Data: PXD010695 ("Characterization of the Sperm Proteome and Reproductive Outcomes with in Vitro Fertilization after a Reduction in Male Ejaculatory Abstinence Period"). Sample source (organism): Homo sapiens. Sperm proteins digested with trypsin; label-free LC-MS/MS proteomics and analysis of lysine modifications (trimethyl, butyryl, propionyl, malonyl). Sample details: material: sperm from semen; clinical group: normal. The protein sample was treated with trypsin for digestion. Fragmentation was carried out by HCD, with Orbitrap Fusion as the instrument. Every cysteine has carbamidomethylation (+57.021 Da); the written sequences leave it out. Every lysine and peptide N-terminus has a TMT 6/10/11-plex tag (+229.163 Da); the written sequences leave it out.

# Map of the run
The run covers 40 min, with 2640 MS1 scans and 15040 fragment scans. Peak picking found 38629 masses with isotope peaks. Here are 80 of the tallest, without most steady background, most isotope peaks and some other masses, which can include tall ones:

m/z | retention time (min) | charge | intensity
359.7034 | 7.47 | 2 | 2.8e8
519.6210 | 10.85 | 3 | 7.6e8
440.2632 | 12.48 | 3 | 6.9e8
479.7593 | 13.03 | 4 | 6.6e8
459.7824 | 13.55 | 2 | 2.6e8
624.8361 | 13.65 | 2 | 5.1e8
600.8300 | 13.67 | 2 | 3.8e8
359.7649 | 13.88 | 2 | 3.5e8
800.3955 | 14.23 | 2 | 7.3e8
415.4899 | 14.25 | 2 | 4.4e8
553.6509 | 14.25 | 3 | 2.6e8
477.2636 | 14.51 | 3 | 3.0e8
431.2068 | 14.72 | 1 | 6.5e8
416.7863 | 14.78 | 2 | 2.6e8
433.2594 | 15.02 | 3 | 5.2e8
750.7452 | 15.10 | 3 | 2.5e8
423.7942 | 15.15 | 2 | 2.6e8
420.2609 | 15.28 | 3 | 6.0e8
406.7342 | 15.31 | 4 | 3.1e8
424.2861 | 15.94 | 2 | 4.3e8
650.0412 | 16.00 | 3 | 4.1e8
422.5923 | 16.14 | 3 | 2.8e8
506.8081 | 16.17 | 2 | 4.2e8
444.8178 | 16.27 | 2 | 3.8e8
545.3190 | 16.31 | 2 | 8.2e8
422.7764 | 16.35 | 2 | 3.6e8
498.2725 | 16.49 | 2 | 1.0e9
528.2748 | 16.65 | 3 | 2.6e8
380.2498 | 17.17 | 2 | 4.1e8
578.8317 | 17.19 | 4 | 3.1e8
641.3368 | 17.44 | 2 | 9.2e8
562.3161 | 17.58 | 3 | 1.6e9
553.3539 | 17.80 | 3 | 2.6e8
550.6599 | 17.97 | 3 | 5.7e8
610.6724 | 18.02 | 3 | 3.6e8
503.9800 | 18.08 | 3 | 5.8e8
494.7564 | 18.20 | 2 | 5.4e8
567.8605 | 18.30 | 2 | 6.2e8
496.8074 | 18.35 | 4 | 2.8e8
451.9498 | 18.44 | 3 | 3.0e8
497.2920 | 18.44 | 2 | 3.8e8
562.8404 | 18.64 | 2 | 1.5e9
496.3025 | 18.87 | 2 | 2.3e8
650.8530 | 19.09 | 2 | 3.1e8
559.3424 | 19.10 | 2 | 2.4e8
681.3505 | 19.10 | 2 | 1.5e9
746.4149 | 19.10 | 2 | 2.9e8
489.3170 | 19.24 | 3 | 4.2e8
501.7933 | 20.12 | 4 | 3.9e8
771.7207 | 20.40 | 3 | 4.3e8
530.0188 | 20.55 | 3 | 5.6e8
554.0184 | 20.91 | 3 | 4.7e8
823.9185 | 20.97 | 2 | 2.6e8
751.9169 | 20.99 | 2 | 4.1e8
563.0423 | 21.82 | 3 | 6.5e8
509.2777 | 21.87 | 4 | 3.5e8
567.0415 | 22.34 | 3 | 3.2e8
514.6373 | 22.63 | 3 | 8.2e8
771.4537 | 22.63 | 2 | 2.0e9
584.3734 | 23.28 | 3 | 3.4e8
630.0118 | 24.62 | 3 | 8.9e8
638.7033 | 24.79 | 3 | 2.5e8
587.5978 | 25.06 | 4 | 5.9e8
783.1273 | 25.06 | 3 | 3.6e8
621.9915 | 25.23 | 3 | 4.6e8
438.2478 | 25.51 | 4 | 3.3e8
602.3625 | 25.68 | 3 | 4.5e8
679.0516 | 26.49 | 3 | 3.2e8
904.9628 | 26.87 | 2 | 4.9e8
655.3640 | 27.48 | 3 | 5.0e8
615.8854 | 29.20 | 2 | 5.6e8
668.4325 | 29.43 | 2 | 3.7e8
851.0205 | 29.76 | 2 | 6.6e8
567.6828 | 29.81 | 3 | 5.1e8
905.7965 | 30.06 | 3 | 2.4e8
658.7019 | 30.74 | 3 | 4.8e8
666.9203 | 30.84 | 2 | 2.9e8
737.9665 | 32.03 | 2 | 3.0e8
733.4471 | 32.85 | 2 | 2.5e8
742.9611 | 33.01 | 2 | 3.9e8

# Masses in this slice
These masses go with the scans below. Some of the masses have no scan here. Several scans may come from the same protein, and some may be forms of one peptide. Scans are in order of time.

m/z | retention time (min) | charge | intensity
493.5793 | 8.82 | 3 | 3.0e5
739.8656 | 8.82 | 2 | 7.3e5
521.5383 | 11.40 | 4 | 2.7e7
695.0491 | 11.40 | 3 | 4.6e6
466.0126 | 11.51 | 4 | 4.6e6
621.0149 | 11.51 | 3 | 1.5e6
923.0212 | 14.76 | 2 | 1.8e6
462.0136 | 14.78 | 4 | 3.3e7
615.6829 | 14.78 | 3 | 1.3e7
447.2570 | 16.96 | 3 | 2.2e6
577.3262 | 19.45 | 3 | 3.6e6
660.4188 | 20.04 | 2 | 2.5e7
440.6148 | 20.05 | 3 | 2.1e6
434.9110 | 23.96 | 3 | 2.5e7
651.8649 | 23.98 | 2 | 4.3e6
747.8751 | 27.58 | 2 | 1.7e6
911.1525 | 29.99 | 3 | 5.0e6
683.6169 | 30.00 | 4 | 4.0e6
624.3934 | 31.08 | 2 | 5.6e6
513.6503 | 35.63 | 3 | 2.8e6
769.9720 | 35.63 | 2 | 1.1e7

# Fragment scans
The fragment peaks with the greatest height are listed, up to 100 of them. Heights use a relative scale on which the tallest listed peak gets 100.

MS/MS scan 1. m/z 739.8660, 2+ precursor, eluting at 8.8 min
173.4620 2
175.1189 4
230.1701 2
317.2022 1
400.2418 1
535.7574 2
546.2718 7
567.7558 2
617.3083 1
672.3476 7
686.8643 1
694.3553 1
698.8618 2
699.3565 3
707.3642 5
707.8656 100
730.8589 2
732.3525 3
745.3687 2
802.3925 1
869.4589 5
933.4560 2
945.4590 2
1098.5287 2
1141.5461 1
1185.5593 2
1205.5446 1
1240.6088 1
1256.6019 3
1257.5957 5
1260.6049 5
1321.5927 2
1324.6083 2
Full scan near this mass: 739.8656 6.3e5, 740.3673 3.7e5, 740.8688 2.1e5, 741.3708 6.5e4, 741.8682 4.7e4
Ion assignments:
m/z 175.1189: y1
m/z 933.4560: y9
m/z 317.2022: b1
m/z 546.2718: b4
m/z 617.3083: b5
m/z 745.3687: b6
m/z 802.3925: b7
m/z 1205.5446: b11
m/z 869.4589: y9-CH4SO
m/z 1098.5287: y12-CH4SO
m/z 1141.5461: b11-CH4SO
m/z 1240.6088: b12-CH4SO
m/z 707.8656: prec-CH4SO 2+
m/z 730.8589: prec-H2O 2+
m/z 230.1701: whole tag
Ranked matches:
1) SGGDAQGM(ox)NAAVR | highly likely

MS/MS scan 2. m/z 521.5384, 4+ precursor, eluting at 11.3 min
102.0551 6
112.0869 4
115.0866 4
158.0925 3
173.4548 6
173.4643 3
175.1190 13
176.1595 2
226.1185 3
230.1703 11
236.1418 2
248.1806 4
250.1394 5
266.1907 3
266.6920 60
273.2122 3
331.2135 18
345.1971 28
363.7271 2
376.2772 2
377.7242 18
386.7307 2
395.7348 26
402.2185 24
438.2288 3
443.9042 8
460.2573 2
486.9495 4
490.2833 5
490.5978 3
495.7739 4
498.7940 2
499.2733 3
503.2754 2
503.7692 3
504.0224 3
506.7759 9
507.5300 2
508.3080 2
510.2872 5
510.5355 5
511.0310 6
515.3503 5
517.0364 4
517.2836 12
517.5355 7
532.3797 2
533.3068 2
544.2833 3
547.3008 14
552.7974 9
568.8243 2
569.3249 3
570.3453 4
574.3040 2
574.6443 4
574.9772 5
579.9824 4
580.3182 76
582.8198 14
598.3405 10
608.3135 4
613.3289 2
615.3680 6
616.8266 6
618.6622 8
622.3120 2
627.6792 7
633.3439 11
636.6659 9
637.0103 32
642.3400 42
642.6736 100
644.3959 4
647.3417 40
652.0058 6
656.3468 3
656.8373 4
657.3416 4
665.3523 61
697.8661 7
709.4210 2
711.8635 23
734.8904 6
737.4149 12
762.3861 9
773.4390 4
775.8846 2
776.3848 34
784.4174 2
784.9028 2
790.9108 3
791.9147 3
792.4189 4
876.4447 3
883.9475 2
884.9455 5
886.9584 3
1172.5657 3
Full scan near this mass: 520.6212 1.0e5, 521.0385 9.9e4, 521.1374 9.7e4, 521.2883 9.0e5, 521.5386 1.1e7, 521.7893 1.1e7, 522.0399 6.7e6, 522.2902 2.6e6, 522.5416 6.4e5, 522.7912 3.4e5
Ion assignments:
m/z 175.1190: y1
m/z 532.3797: y2
m/z 266.6920: y2 2+
m/z 331.2135: y3 2+
m/z 395.7348: y4 2+
m/z 460.2573: y5 2+
m/z 495.7739: y6 2+
m/z 552.7974: y7 2+
m/z 616.8266: y8 2+
m/z 665.3523: y9 2+
m/z 443.9042: y9 3+
m/z 580.3182: y13 3+
m/z 345.1971: b1
m/z 402.2185: b2
m/z 499.2733: b3
m/z 598.3405: b4
m/z 377.7242: b5 2+
m/z 490.2833: b7 2+
m/z 547.3008: b8 2+
m/z 582.8198: b9 2+
m/z 647.3417: b10 2+
m/z 711.8635: b11 2+
m/z 776.3848: b12 2+
m/z 637.0103: b13 3+
m/z 158.0925: y1-NH3
m/z 515.3503: y2-NH3
m/z 644.3959: y3-NH3
m/z 773.4390: y4-NH3
m/z 386.7307: y4-H2O 2+
m/z 544.2833: y7-NH3 2+
m/z 608.3135: y8-NH3 2+
m/z 656.3468: y9-H2O 2+
m/z 656.8373: y9-NH3 2+
m/z 734.8904: y10-NH3 2+
m/z 784.4174: y11-NH3 2+
m/z 737.4149: b5-NH3
m/z 574.3040: b9-NH3 2+
m/z 570.3453: a4
m/z 517.0364: prec-H2O 4+
m/z 517.2836: prec-NH3 4+
m/z 226.1185: internal PQ
m/z 102.0551: imm(E)
m/z 112.0869: imm(R-NH3)
m/z 230.1703: whole tag
m/z 517.5355: prec-NH3 4+ iso1
m/z 657.3416: y9-NH3 2+ iso1
Ranked matches:
1) DGPVRPQNAEEEKR | almost certain

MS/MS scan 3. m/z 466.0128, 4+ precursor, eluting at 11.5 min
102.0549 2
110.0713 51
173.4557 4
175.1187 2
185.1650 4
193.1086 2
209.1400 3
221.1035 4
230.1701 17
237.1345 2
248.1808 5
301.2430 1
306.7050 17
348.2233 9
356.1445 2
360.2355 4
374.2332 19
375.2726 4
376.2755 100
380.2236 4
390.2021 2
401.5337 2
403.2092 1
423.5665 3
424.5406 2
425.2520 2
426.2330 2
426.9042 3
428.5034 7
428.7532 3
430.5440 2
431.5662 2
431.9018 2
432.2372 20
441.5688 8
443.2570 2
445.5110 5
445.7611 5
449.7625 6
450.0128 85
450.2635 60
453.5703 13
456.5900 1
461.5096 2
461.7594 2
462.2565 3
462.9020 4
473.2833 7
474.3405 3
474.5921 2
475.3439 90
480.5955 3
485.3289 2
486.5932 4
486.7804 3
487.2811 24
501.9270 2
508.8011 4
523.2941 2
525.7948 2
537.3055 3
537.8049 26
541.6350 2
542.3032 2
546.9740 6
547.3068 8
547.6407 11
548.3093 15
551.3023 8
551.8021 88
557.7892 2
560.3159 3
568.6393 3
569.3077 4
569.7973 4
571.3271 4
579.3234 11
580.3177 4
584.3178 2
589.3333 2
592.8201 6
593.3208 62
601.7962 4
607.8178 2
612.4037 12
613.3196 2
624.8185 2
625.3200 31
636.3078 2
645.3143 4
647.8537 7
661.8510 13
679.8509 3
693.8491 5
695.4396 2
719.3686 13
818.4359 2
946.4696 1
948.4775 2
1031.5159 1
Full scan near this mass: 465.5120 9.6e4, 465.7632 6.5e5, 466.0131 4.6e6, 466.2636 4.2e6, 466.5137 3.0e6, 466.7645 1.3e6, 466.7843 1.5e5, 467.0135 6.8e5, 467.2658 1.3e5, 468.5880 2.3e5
Ion assignments:
m/z 376.2755: y1
m/z 475.3439: y2
m/z 612.4037: y3
m/z 306.7050: y3 2+
m/z 380.2236: y4 2+
m/z 557.7892: y7 2+
m/z 390.2021: b1
m/z 374.2332: b2 2+
m/z 487.2811: b4 2+
m/z 551.8021: b5 2+
m/z 625.3200: b6 2+
m/z 693.8491: b7 2+
m/z 462.9020: b7 3+
m/z 695.4396: y4-CH4SO
m/z 348.2233: y4-CH4SO 2+
m/z 525.7948: y7-CH4SO 2+
m/z 450.0128: prec-CH4SO 4+
m/z 461.5096: prec-H2O 4+
m/z 461.7594: prec-NH3 4+
m/z 209.1400: internal HV-CO
m/z 237.1345: internal HV
m/z 356.1445: internal PEE
m/z 102.0549: imm(E)
m/z 110.0713: imm(H)
m/z 230.1701: whole tag
m/z 450.2635: prec-CH4SO 4+ iso1
Ranked matches:
1) CKPEEM(ox)HVK | almost certain

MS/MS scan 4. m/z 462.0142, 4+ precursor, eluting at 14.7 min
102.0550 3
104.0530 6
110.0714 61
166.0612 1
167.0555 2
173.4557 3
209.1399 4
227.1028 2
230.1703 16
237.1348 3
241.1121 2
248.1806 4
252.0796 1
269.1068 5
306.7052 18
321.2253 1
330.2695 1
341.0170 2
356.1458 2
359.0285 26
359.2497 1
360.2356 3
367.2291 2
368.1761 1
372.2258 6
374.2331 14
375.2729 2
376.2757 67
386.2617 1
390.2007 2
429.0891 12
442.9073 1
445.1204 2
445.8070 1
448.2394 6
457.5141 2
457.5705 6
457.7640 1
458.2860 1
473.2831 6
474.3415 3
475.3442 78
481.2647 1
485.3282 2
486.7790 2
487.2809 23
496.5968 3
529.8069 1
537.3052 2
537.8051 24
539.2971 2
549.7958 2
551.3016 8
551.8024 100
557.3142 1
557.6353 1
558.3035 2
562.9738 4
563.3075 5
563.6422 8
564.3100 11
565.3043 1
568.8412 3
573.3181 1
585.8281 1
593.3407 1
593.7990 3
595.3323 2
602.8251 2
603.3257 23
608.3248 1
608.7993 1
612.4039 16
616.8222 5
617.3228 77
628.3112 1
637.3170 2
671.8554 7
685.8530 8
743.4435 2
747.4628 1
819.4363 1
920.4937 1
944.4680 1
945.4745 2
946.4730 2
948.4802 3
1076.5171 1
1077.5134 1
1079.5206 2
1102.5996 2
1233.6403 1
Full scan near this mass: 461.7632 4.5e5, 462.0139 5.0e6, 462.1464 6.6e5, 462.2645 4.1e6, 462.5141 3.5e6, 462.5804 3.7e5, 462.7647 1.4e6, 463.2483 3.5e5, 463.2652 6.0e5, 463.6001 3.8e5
Against scan 3, this peptide measures about 15.99 Da lighter. Recurring here: that scan's b1, b2 2+, b4 2+, b5 2+, y1, y2, y3 and y3 2+. Shifted by that mass, divided by the ion's charge: that scan's b6 2+ to 617.3228, b7 2+ to 685.8530, b7 3+ to 457.5705, y4 2+ to 372.2258, y7 2+ to 549.7958.
Ion assignments:
m/z 376.2757: y1
m/z 475.3442: y2
m/z 612.4039: y3
m/z 306.7052: y3 2+
m/z 743.4435: y4
m/z 372.2258: y4 2+
m/z 549.7958: y7 2+
m/z 390.2007: b1
m/z 747.4628: b2
m/z 374.2331: b2 2+
m/z 487.2809: b4 2+
m/z 1102.5996: b5
m/z 551.8024: b5 2+
m/z 1233.6403: b6
m/z 617.3228: b6 2+
m/z 685.8530: b7 2+
m/z 457.5705: b7 3+
m/z 359.2497: y1-NH3
m/z 457.5141: prec-H2O 4+
m/z 209.1399: internal HV-CO
m/z 227.1028: internal PE
m/z 237.1348: internal HV
m/z 241.1121: internal MH-CO
m/z 269.1068: internal MH
m/z 356.1458: internal PEE
m/z 368.1761: internal MHV
m/z 102.0550: imm(E)
m/z 104.0530: imm(M)
m/z 110.0714: imm(H)
m/z 230.1703: whole tag
m/z 457.7640: prec-H2O 4+ iso1
Ranked matches:
1) CKPEEMHVK | almost certain

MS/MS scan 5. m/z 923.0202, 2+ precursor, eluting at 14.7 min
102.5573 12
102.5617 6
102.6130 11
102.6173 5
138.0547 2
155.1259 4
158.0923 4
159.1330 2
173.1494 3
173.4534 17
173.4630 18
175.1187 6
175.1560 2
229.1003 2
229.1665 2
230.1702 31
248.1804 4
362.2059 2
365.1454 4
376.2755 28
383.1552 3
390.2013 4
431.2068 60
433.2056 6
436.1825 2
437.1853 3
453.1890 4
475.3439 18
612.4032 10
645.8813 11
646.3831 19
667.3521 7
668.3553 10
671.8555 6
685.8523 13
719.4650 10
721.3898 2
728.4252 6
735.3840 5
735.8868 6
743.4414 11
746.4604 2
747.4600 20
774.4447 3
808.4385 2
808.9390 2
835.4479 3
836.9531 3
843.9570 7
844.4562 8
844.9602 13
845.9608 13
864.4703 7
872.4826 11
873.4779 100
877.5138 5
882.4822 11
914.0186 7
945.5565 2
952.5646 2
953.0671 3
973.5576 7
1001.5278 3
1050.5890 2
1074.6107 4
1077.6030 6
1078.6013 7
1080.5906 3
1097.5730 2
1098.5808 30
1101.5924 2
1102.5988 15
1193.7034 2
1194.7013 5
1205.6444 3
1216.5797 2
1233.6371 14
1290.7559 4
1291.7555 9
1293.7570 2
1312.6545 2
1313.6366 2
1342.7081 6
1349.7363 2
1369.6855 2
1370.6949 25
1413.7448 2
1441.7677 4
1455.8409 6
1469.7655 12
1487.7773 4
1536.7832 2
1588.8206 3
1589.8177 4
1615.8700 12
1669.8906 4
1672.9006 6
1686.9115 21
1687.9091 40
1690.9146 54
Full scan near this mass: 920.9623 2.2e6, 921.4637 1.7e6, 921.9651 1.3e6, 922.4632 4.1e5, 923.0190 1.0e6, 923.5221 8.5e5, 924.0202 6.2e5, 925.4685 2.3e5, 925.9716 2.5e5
The same neutral mass as scan 4, in a different charge state and at about the same time. Recurring here: that scan's b2, b5, b6, b7 2+, y1, y2, y3 and y4.
Ion assignments:
m/z 376.2755: y1
m/z 475.3439: y2
m/z 612.4032: y3
m/z 743.4414: y4
m/z 872.4826: y5
m/z 1001.5278: y6
m/z 1098.5808: y7
m/z 1455.8409: y8
m/z 728.4252: y8 2+
m/z 390.2013: b1
m/z 747.4600: b2
m/z 973.5576: b4
m/z 1102.5988: b5
m/z 1233.6371: b6
m/z 1370.6949: b7
m/z 685.8523: b7 2+
m/z 1469.7655: b8
m/z 735.3840: b8 2+
m/z 362.2059: a1
m/z 719.4650: a2
m/z 945.5565: a4
m/z 1205.6444: a6
m/z 1342.7081: a7
m/z 1441.7677: a8
m/z 914.0186: prec-H2O 2+
m/z 230.1702: whole tag
m/z 735.8868: b8 2+ iso1
Ranked matches:
1) CKPEEMHVK | almost certain

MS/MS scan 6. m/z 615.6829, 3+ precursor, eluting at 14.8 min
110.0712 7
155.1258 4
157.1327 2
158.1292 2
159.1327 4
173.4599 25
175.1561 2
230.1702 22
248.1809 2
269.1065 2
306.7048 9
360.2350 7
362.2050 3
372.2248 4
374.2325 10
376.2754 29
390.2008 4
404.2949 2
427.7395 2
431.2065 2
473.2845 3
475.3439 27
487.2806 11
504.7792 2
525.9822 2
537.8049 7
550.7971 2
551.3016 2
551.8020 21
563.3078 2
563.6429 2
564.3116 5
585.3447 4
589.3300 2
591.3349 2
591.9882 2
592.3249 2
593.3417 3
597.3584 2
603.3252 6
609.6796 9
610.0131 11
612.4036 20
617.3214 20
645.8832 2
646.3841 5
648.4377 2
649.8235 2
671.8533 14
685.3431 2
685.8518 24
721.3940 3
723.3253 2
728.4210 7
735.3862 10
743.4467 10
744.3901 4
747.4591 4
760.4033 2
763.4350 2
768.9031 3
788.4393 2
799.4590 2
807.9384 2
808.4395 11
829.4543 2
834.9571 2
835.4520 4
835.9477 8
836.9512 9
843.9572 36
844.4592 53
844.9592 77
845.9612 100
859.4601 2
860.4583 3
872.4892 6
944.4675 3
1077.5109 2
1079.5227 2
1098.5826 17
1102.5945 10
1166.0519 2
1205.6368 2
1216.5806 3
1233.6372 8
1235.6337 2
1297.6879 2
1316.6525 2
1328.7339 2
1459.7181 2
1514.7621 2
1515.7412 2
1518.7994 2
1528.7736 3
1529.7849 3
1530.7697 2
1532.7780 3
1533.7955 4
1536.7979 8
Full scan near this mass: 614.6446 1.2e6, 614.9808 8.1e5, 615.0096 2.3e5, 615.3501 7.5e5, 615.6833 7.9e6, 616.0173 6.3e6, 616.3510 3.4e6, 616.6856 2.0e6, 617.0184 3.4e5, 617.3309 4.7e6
Same neutral mass as scan 4, in a different charge state and at about the same time. The peaks in common include scan 4's b6 2+, b7 2+, y1, y2, y3, y3 2+, y4 and y4 2+.
Ion assignments:
m/z 376.2754: y1
m/z 475.3439: y2
m/z 612.4036: y3
m/z 306.7048: y3 2+
m/z 743.4467: y4
m/z 372.2248: y4 2+
m/z 872.4892: y5
m/z 1098.5826: y7
m/z 728.4210: y8 2+
m/z 390.2008: b1
m/z 747.4591: b2
m/z 374.2325: b2 2+
m/z 487.2806: b4 2+
m/z 1102.5945: b5
m/z 551.8020: b5 2+
m/z 1233.6372: b6
m/z 617.3214: b6 2+
m/z 685.8518: b7 2+
m/z 735.3862: b8 2+
m/z 427.7395: y5-H2O 2+
m/z 362.2050: a1
m/z 1205.6368: a6
m/z 609.6796: prec-H2O 3+
m/z 610.0131: prec-NH3 3+
m/z 110.0712: imm(H)
m/z 230.1702: whole tag
Ranked matches:
1) CKPEEMHVK | almost certain

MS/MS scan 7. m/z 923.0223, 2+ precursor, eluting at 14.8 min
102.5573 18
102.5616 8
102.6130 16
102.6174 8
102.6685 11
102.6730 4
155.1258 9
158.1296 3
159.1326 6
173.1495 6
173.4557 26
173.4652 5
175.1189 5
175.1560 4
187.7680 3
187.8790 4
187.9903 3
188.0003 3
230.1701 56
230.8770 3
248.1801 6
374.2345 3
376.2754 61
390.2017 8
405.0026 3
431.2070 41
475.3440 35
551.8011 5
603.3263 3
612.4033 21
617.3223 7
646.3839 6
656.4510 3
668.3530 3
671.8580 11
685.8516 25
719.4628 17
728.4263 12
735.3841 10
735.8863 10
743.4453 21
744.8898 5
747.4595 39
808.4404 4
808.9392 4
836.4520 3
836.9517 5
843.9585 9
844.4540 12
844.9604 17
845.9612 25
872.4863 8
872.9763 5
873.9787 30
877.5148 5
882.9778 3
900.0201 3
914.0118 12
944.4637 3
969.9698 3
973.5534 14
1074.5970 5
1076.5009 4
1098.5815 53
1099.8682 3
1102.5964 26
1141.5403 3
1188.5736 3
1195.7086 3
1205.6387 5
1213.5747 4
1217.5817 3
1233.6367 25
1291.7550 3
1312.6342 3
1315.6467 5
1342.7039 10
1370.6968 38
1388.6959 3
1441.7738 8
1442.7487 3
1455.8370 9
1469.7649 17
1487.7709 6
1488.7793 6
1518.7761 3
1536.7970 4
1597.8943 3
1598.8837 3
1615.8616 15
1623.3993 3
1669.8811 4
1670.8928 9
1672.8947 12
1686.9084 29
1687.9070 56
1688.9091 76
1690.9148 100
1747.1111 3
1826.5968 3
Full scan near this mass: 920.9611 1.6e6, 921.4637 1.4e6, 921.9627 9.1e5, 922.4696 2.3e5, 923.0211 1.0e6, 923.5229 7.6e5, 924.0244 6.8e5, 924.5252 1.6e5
The same neutral mass as scan 4, at another charge and at about the same time. Shared peaks include scan 4's b5 2+, b6, b6 2+, b7 2+, y1, y2, y3 and y4.
Ion assignments:
m/z 376.2754: y1
m/z 475.3440: y2
m/z 612.4033: y3
m/z 743.4453: y4
m/z 872.4863: y5
m/z 1098.5815: y7
m/z 1455.8370: y8
m/z 728.4263: y8 2+
m/z 390.2017: b1
m/z 747.4595: b2
m/z 973.5534: b4
m/z 1102.5964: b5
m/z 551.8011: b5 2+
m/z 1233.6367: b6
m/z 617.3223: b6 2+
m/z 1370.6968: b7
m/z 685.8516: b7 2+
m/z 1469.7649: b8
m/z 735.3841: b8 2+
m/z 719.4628: a2
m/z 1074.5970: a5
m/z 1205.6387: a6
m/z 1342.7039: a7
m/z 1441.7738: a8
m/z 914.0118: prec-H2O 2+
m/z 230.1701: whole tag
m/z 735.8863: b8 2+ iso1
Ranked matches:
1) CKPEEMHVK | almost certain

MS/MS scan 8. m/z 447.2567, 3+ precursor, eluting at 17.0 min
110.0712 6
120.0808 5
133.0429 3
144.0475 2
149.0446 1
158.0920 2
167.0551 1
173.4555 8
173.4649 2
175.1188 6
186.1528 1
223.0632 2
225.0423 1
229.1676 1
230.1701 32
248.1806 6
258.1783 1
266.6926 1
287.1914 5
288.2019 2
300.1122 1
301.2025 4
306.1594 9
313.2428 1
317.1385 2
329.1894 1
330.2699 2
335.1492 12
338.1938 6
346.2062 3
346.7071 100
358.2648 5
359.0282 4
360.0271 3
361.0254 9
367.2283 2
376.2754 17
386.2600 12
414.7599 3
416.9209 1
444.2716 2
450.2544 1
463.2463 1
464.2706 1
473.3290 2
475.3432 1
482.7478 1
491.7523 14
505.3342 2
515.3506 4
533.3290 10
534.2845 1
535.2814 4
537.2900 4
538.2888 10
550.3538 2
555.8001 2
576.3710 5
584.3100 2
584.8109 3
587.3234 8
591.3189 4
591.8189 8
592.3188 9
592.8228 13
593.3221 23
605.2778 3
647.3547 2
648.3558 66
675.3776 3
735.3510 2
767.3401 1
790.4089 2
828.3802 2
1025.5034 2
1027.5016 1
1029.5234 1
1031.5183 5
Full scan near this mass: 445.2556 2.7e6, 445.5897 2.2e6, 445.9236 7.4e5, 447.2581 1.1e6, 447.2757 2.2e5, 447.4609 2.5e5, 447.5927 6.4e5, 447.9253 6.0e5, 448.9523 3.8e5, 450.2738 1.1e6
Ion assignments:
m/z 376.2754: y1
m/z 266.6926: y2 2+
m/z 346.7071: y3 2+
m/z 287.1914: b1
m/z 386.2600: b2
m/z 533.3290: b3
m/z 648.3558: b4
m/z 482.7478: b6 2+
m/z 515.3506: y2-NH3
m/z 258.1783: y2-NH3 2+
m/z 675.3776: y3-NH3
m/z 338.1938: y3-NH3 2+
m/z 790.4089: y4-NH3
m/z 358.2648: a2
m/z 505.3342: a3
m/z 317.1385: internal CR
m/z 120.0808: imm(F)
m/z 133.0429: imm(C(cam))
m/z 230.1701: whole tag
Ranked matches:
1) GVFDCRK | almost certain

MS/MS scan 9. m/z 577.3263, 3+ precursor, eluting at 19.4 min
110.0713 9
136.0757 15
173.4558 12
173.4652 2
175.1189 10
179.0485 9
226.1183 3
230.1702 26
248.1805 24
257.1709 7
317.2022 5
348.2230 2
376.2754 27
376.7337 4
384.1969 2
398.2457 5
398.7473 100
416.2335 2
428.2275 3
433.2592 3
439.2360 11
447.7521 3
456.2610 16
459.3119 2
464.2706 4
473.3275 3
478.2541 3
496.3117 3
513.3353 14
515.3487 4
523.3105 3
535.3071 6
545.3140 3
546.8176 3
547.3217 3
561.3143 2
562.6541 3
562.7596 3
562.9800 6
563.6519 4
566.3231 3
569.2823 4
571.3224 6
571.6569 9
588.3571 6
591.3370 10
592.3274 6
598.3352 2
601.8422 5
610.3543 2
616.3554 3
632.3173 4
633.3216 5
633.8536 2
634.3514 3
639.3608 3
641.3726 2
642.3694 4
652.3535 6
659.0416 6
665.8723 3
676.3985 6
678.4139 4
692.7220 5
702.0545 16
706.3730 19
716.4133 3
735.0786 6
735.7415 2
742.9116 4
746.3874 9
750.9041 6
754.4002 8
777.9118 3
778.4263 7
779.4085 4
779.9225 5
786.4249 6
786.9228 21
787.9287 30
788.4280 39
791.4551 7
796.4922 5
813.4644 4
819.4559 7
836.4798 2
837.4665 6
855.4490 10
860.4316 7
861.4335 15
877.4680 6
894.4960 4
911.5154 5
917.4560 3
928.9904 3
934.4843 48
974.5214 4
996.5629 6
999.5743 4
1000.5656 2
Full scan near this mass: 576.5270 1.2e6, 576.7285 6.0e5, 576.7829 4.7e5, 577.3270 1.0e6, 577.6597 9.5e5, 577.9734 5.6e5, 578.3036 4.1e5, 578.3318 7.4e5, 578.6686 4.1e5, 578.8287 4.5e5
Ion assignments:
m/z 175.1189: y1
m/z 348.2230: y3 2+
m/z 796.4922: y4
m/z 398.7473: y4 2+
m/z 911.5154: y5
m/z 456.2610: y5 2+
m/z 598.3352: y8 2+
m/z 633.8536: y9 2+
m/z 317.2022: b1
m/z 464.2706: b2
m/z 535.3071: b3
m/z 592.3274: b4
m/z 706.3730: b5
m/z 819.4559: b6
m/z 934.4843: b7
m/z 778.4263: b10 2+
m/z 515.3487: y2-NH3
m/z 678.4139: y3-NH3
m/z 894.4960: y5-NH3
m/z 447.7521: y5-NH3 2+
m/z 561.3143: y7-NH3 2+
m/z 917.4560: b7-NH3
m/z 571.3224: prec-H2O 3+
m/z 136.0757: imm(Y)
m/z 230.1702: whole tag
m/z 571.6569: prec-H2O 3+ iso1
m/z 634.3514: y9 2+ iso1
Ranked matches:
1) SFAGNLN(deam)TYKR | almost certain

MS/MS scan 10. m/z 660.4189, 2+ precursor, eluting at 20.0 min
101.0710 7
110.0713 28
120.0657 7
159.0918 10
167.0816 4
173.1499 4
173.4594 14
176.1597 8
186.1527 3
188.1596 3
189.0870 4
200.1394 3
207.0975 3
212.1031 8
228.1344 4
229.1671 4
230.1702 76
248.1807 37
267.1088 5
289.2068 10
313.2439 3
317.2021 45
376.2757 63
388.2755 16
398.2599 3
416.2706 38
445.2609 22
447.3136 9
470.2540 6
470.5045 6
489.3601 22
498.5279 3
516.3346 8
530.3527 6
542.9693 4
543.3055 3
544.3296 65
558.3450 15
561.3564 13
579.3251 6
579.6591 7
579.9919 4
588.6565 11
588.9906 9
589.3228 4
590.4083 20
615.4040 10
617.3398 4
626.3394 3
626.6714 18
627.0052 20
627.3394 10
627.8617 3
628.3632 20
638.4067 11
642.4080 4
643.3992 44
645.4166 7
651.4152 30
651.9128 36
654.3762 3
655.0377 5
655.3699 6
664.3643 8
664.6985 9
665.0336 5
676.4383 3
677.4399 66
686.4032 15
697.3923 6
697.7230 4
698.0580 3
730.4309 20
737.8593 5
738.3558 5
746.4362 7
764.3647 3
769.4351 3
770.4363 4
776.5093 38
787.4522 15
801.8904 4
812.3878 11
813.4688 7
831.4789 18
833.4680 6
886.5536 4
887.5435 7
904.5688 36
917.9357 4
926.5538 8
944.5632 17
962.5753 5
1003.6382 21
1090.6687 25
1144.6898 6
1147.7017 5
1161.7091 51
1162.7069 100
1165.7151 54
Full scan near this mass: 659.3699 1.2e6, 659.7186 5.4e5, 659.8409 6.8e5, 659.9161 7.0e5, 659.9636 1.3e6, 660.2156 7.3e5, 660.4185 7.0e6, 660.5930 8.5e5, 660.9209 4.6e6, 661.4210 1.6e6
Ion assignments:
m/z 376.2757: y1
m/z 489.3601: y2
m/z 590.4083: y3
m/z 677.4399: y4
m/z 776.5093: y5
m/z 904.5688: y6
m/z 1003.6382: y7
m/z 317.2021: b1
m/z 416.2706: b2
m/z 544.3296: b3
m/z 643.3992: b4
m/z 730.4309: b5
m/z 831.4789: b6
m/z 944.5632: b7
m/z 886.5536: y6-H2O
m/z 887.5435: y6-NH3
m/z 398.2599: b2-H2O
m/z 813.4688: b6-H2O
m/z 926.5538: b7-H2O
m/z 289.2068: a1
m/z 388.2755: a2
m/z 516.3346: a3
m/z 615.4040: a4
m/z 651.4152: prec-H2O 2+
m/z 651.9128: prec-NH3 2+
m/z 189.0870: internal ST
m/z 200.1394: internal VQ-CO
m/z 228.1344: internal VQ
m/z 101.0710: imm(Q)
m/z 230.1702: whole tag
Ranked matches:
1) SVQVSTLK | almost certain

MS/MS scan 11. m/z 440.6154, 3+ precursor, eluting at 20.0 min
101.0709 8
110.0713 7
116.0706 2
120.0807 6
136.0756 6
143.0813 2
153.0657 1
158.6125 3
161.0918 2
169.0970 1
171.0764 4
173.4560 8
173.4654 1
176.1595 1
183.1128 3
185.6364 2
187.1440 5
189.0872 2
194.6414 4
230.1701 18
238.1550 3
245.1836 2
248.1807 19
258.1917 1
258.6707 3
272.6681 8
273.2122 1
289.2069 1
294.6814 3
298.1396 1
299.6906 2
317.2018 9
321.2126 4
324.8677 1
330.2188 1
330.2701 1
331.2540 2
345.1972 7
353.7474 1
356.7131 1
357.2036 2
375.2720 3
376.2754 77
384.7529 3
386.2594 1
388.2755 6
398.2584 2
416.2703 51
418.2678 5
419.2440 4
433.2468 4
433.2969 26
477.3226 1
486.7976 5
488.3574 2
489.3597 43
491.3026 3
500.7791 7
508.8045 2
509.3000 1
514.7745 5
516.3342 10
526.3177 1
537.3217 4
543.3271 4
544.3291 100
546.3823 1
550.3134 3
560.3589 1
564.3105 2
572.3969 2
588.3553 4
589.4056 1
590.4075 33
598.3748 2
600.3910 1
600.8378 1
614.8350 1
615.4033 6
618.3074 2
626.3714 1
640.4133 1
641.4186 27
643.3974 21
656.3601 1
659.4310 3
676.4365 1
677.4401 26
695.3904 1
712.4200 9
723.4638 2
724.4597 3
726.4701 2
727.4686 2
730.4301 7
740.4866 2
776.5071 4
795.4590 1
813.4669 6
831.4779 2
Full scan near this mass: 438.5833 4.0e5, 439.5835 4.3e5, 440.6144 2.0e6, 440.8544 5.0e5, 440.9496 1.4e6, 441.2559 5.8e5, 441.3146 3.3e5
Same neutral mass as scan 10, at another charge and at about the same time. The peaks in common include that scan's b4, b5, b6, y1, y2, y3, y4 and y5.
Ion assignments:
m/z 376.2754: y1
m/z 489.3597: y2
m/z 245.1836: y2 2+
m/z 590.4075: y3
m/z 677.4401: y4
m/z 776.5071: y5
m/z 317.2018: b1
m/z 416.2703: b2
m/z 544.3291: b3
m/z 643.3974: b4
m/z 730.4301: b5
m/z 831.4779: b6
m/z 572.3969: y3-H2O
m/z 659.4310: y4-H2O
m/z 330.2188: y4-H2O 2+
m/z 398.2584: b2-H2O
m/z 526.3177: b3-H2O
m/z 626.3714: b4-NH3
m/z 712.4200: b5-H2O
m/z 813.4669: b6-H2O
m/z 289.2069: a1
m/z 388.2755: a2
m/z 516.3342: a3
m/z 615.4033: a4
m/z 161.0918: internal ST-CO
m/z 171.0764: internal ST-H2O
m/z 189.0872: internal ST
m/z 101.0709: imm(Q)
m/z 230.1701: whole tag
Ranked matches:
1) SVQVSTLK | almost certain

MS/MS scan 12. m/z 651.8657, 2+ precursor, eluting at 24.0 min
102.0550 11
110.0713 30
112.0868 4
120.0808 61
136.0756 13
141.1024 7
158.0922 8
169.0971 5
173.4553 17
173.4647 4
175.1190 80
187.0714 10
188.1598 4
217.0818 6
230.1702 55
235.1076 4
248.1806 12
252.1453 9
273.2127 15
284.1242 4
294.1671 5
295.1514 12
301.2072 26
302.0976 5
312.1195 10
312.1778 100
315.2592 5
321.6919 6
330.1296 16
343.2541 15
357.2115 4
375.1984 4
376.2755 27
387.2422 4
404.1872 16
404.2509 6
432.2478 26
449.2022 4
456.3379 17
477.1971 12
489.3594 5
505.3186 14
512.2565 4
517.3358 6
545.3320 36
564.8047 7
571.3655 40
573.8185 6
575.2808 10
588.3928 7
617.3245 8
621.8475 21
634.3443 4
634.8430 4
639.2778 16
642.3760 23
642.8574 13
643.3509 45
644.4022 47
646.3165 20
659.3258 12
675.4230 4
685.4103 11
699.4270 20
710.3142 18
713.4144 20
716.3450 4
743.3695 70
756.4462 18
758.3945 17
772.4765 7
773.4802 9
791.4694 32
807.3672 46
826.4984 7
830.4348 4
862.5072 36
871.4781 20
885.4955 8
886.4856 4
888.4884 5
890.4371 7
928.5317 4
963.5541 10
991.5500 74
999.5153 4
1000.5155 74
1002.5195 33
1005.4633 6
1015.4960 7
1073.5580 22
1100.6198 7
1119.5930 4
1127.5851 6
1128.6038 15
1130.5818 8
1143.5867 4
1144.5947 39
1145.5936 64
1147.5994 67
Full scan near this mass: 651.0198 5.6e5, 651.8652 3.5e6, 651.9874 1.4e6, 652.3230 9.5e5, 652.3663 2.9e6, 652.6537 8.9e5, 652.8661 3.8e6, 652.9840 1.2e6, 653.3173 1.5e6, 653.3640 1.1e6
Ion assignments:
m/z 175.1190: y1
m/z 312.1778: y2
m/z 512.2565: y4
m/z 659.3258: y5
m/z 758.3945: y6
m/z 871.4781: y7
m/z 1002.5195: y8
m/z 301.2072: b1
m/z 432.2478: b2
m/z 545.3320: b3
m/z 644.4022: b4
m/z 791.4694: b5
m/z 862.5072: b6
m/z 991.5500: b7
m/z 1128.6038: b8
m/z 564.8047: b8 2+
m/z 158.0922: y1-NH3
m/z 294.1671: y2-H2O
m/z 295.1514: y2-NH3
m/z 273.2127: a1
m/z 404.2509: a2
m/z 517.3358: a3
m/z 963.5541: a7
m/z 1100.6198: a8
m/z 642.8574: prec-H2O 2+
m/z 643.3509: prec-NH3 2+
m/z 102.0550: imm(E)
m/z 110.0713: imm(H)
m/z 112.0868: imm(R-NH3)
m/z 120.0808: imm(F)
m/z 230.1702: whole tag
Ranked matches:
1) AMLVFAEHR | almost certain
Another precursor seems to contribute: ILDQGEDFPASEM(ox)TR, 3+, precursor 651.99. Ions: b2 456.3379, b3 571.3655, y5 639.2778, b4 699.4270, y6 710.3142, b5 756.4462, y7 807.3672, b7 1000.5155

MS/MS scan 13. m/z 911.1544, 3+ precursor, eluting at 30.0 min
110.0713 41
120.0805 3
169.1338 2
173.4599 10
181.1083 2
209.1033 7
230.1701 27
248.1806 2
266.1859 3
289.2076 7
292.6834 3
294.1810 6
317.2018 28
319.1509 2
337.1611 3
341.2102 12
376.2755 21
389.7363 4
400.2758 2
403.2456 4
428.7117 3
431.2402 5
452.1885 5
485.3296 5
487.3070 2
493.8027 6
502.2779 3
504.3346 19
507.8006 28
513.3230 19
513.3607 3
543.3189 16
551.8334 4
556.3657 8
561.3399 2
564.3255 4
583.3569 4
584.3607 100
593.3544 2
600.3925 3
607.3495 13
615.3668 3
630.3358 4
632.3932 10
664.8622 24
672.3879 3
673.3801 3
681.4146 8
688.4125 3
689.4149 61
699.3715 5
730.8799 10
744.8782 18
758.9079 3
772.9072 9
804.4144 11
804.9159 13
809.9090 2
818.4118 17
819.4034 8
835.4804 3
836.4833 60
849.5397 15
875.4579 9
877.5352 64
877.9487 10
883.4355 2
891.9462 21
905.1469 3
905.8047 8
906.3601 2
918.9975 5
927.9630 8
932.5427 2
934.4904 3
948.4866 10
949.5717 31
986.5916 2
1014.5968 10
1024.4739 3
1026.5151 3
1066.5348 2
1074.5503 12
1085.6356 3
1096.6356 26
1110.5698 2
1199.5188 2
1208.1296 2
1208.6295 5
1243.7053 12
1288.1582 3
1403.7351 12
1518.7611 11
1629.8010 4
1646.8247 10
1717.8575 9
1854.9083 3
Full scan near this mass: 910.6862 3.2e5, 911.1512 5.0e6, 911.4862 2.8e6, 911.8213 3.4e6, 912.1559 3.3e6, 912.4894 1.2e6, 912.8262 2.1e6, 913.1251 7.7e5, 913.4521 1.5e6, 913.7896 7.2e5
Ion assignments:
m/z 376.2755: y1
m/z 504.3346: y2
m/z 632.3932: y3
m/z 689.4149: y4
m/z 836.4833: y5
m/z 949.5717: y6
m/z 1096.6356: y7
m/z 1243.7053: y8
m/z 1403.7351: y9
m/z 1518.7611: y10
m/z 1646.8247: y11
m/z 1717.8575: y12
m/z 1854.9083: y13
m/z 927.9630: y13 2+
m/z 1074.5503: y16 2+
m/z 1208.1296: y19 2+
m/z 317.2018: b1
m/z 513.3230: b3
m/z 584.3607: b4
m/z 681.4146: b5
m/z 877.5352: b7
m/z 1014.5968: b8
m/z 507.8006: b8 2+
m/z 1085.6356: b9
m/z 543.3189: b9 2+
m/z 607.3495: b10 2+
m/z 664.8622: b11 2+
m/z 744.8782: b12 2+
m/z 818.4118: b13 2+
m/z 891.9462: b14 2+
m/z 948.4866: b15 2+
m/z 487.3070: y2-NH3
m/z 615.3668: y3-NH3
m/z 672.3879: y4-NH3
m/z 932.5427: y6-NH3
m/z 1629.8010: y11-NH3
m/z 883.4355: b14-NH3 2+
m/z 289.2076: a1
m/z 485.3296: a3
m/z 556.3657: a4
m/z 849.5397: a7
m/z 905.1469: prec-H2O 3+
m/z 181.1083: internal HA-CO
m/z 209.1033: internal HA
m/z 294.1810: internal PPV
m/z 337.1611: internal HAQ
m/z 431.2402: internal PPVH
m/z 452.1885: internal HAQD
m/z 502.2779: internal PPVHA
m/z 561.3399: internal PVAPPV
m/z 630.3358: internal PPVHAQ
m/z 110.0713: imm(H)
m/z 120.0805: imm(F)
m/z 230.1701: whole tag
m/z 1208.6295: y19 2+ iso1
Ranked matches:
1) SPVAPPVHAQDCFFLFGQQK | almost certain

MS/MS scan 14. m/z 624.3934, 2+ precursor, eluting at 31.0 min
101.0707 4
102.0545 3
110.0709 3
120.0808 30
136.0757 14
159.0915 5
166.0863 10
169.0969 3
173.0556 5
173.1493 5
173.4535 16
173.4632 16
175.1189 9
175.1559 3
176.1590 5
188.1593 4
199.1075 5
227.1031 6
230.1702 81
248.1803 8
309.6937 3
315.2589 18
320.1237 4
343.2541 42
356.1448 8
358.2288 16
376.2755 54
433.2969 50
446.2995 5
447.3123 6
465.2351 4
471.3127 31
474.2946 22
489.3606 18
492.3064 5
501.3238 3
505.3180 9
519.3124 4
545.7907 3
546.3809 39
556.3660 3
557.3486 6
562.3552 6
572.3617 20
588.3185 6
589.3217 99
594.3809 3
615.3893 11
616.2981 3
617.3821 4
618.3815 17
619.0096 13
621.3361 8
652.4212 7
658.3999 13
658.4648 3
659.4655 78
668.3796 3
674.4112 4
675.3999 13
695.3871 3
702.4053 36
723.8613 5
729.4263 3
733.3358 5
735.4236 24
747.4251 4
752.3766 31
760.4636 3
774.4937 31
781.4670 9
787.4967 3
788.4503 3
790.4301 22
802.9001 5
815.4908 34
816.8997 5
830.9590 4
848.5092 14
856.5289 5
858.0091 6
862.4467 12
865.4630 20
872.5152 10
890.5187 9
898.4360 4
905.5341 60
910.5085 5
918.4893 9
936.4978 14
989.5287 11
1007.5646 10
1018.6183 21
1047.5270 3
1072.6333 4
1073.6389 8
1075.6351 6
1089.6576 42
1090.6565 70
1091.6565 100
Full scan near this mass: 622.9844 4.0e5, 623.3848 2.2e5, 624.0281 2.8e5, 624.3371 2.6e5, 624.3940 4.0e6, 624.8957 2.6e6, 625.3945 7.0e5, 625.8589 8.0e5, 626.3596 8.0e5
Ion assignments:
m/z 376.2755: y1
m/z 433.2969: y2
m/z 546.3809: y3
m/z 659.4655: y4
m/z 774.4937: y5
m/z 905.5341: y6
m/z 343.2541: b1
m/z 474.2946: b2
m/z 589.3217: b3
m/z 702.4053: b4
m/z 815.4908: b5
m/z 872.5152: b6
m/z 315.2589: a1
m/z 446.2995: a2
m/z 674.4112: a4
m/z 787.4967: a5
m/z 615.3893: prec-H2O 2+
m/z 230.1702: whole tag
Ranked matches:
1) LMDIIGK | almost certain

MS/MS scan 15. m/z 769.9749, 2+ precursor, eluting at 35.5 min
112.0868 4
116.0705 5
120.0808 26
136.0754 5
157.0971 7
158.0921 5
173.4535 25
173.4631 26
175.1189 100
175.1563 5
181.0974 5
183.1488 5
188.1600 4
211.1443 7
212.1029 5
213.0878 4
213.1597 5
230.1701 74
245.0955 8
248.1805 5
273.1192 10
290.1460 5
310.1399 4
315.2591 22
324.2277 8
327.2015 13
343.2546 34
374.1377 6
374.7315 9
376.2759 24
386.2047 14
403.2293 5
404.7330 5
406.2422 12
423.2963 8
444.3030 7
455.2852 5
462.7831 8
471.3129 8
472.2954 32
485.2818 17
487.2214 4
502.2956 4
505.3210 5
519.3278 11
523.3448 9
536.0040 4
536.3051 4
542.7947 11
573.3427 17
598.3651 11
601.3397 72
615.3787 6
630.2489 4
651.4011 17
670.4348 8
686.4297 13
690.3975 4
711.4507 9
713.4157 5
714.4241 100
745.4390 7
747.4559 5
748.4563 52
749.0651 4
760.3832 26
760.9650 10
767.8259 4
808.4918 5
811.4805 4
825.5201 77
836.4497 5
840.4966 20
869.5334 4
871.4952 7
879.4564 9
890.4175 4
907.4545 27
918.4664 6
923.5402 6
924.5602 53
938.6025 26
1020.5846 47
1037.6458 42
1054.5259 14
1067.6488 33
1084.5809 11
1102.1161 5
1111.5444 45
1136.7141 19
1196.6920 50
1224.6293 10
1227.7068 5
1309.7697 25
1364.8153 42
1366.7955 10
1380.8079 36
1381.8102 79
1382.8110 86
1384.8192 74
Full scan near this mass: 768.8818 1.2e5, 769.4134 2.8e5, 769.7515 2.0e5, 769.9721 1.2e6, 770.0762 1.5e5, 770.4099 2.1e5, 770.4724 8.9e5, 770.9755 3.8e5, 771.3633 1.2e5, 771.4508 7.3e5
Ion assignments:
m/z 175.1189: y1
m/z 290.1460: y2
m/z 403.2293: y3
m/z 502.2956: y4
m/z 615.3787: y5
m/z 825.5201: y7
m/z 938.6025: y8
m/z 1067.6488: y9
m/z 1196.6920: y10
m/z 343.2546: b1
m/z 472.2954: b2
m/z 601.3397: b3
m/z 714.4241: b4
m/z 811.4805: b5
m/z 924.5602: b6
m/z 1037.6458: b7
m/z 1136.7141: b8
m/z 1364.8153: b10
m/z 158.0921: y1-NH3
m/z 273.1192: y2-NH3
m/z 386.2047: y3-NH3
m/z 808.4918: y7-NH3
m/z 315.2591: a1
m/z 444.3030: a2
m/z 573.3427: a3
m/z 686.4297: a4
m/z 760.9650: prec-H2O 2+
m/z 183.1488: internal IP-CO
m/z 211.1443: internal IP
m/z 213.1597: internal LV
m/z 324.2277: internal IPL
m/z 423.2963: internal PLLV
m/z 112.0868: imm(R-NH3)
m/z 230.1701: whole tag
Ranked matches:
1) LEEIPLLVLDR | almost certain

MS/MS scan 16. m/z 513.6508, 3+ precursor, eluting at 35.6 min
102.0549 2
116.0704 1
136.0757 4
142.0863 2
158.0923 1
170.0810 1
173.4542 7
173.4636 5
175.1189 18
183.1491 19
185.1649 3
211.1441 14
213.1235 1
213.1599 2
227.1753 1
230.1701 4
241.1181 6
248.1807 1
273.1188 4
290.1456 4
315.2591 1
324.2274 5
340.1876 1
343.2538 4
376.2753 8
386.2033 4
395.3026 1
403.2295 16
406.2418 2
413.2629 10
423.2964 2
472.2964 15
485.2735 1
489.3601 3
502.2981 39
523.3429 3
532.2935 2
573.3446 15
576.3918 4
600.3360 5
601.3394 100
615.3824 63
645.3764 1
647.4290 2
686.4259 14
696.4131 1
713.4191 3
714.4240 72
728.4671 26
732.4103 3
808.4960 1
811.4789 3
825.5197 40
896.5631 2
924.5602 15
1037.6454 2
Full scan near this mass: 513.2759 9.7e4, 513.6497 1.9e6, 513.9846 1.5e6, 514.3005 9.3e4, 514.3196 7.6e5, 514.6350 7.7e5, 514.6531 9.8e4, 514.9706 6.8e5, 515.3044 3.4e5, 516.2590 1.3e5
The same neutral mass as scan 15, in a different charge state and at about the same time. The peaks in common include scan 15's b6, b7, y1, y2, y3, y4, y5 and y7.
Ion assignments:
m/z 175.1189: y1
m/z 290.1456: y2
m/z 403.2295: y3
m/z 502.2981: y4
m/z 615.3824: y5
m/z 728.4671: y6
m/z 825.5197: y7
m/z 413.2629: y7 2+
m/z 343.2538: b1
m/z 472.2964: b2
m/z 601.3394: b3
m/z 714.4240: b4
m/z 811.4789: b5
m/z 924.5602: b6
m/z 1037.6454: b7
m/z 158.0923: y1-NH3
m/z 273.1188: y2-NH3
m/z 386.2033: y3-NH3
m/z 485.2735: y4-NH3
m/z 808.4960: y7-NH3
m/z 696.4131: b4-H2O
m/z 315.2591: a1
m/z 573.3446: a3
m/z 686.4259: a4
m/z 896.5631: a6
m/z 183.1491: internal IP-CO
m/z 185.1649: internal LV-CO
m/z 211.1441: internal IP
m/z 213.1599: internal LV
m/z 227.1753: internal LL
m/z 324.2274: internal IPL
m/z 340.1876: internal EIP
m/z 423.2964: internal PLLV
m/z 102.0549: imm(E)
m/z 230.1701: whole tag
Ranked matches:
1) LEEIPLLVLDR | almost certain
Another precursor seems to contribute: SQSLSYASLK, 3+, precursor 514.64. Ions: y1 376.2753, y2 489.3601, b3 532.2935, y3 576.3918, b4 645.3764, y4 647.4290, b5 732.4103

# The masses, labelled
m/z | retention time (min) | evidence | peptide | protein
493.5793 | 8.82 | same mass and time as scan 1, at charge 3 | SGGDAQGM(ox)NAAVR | PFKP (or a close relative)
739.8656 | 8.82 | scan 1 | SGGDAQGM(ox)NAAVR | PFKP (or a close relative)
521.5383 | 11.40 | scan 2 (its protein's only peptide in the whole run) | DGPVRPQNAEEEKR | SLC39A7 (rests on one peptide)
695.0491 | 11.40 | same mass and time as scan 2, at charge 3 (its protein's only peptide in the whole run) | DGPVRPQNAEEEKR | SLC39A7 (rests on one peptide)
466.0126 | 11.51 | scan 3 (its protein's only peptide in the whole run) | CKPEEM(ox)HVK | DEFB126 (rests on one peptide)
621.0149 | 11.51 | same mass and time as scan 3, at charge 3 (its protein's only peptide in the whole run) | CKPEEM(ox)HVK | DEFB126 (rests on one peptide)
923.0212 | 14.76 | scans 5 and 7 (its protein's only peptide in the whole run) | CKPEEMHVK | DEFB126 (rests on one peptide)
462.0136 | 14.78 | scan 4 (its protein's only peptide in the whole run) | CKPEEMHVK | DEFB126 (rests on one peptide)
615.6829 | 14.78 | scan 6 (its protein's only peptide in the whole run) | CKPEEMHVK | DEFB126 (rests on one peptide)
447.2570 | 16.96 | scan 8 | GVFDCRK | PFKP
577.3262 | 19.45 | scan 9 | SFAGNLN(deam)TYKR | PFKP
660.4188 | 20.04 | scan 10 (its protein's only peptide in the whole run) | SVQVSTLK | ARPC1A (rests on one peptide)
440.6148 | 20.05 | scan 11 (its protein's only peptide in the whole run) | SVQVSTLK | ARPC1A (rests on one peptide)
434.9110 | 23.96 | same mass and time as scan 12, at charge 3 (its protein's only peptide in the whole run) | AMLVFAEHR | PRCP (rests on one peptide)
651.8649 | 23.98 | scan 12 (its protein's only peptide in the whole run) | AMLVFAEHR | PRCP (rests on one peptide)
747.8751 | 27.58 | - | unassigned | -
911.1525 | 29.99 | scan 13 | SPVAPPVHAQDCFFLFGQQK | C1orf202
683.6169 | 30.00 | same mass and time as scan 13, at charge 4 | SPVAPPVHAQDCFFLFGQQK | C1orf202
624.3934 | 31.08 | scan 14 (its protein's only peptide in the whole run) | LMDIIGK | DDX4 (or a close relative) (rests on one peptide)
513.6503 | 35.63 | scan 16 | LEEIPLLVLDR | C1orf202
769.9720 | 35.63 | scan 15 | LEEIPLLVLDR | C1orf202

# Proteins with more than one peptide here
- Scans 1, 8 and 9: 3 peptides of ATP-dependent 6-phosphofructokinase, platelet type (PFKP, Q01813). These scans cover residues 32-44, 386-396 and 660-666 of its 784 residues. 1 of the peptides could also come from a close relative.
- Scans 13, 15 and 16: 2 peptides of Uncharacterized protein C1orf202 (C1orf202, A0A1W2PPE3). These scans cover residues 114-124 and 162-181 of its 182 residues.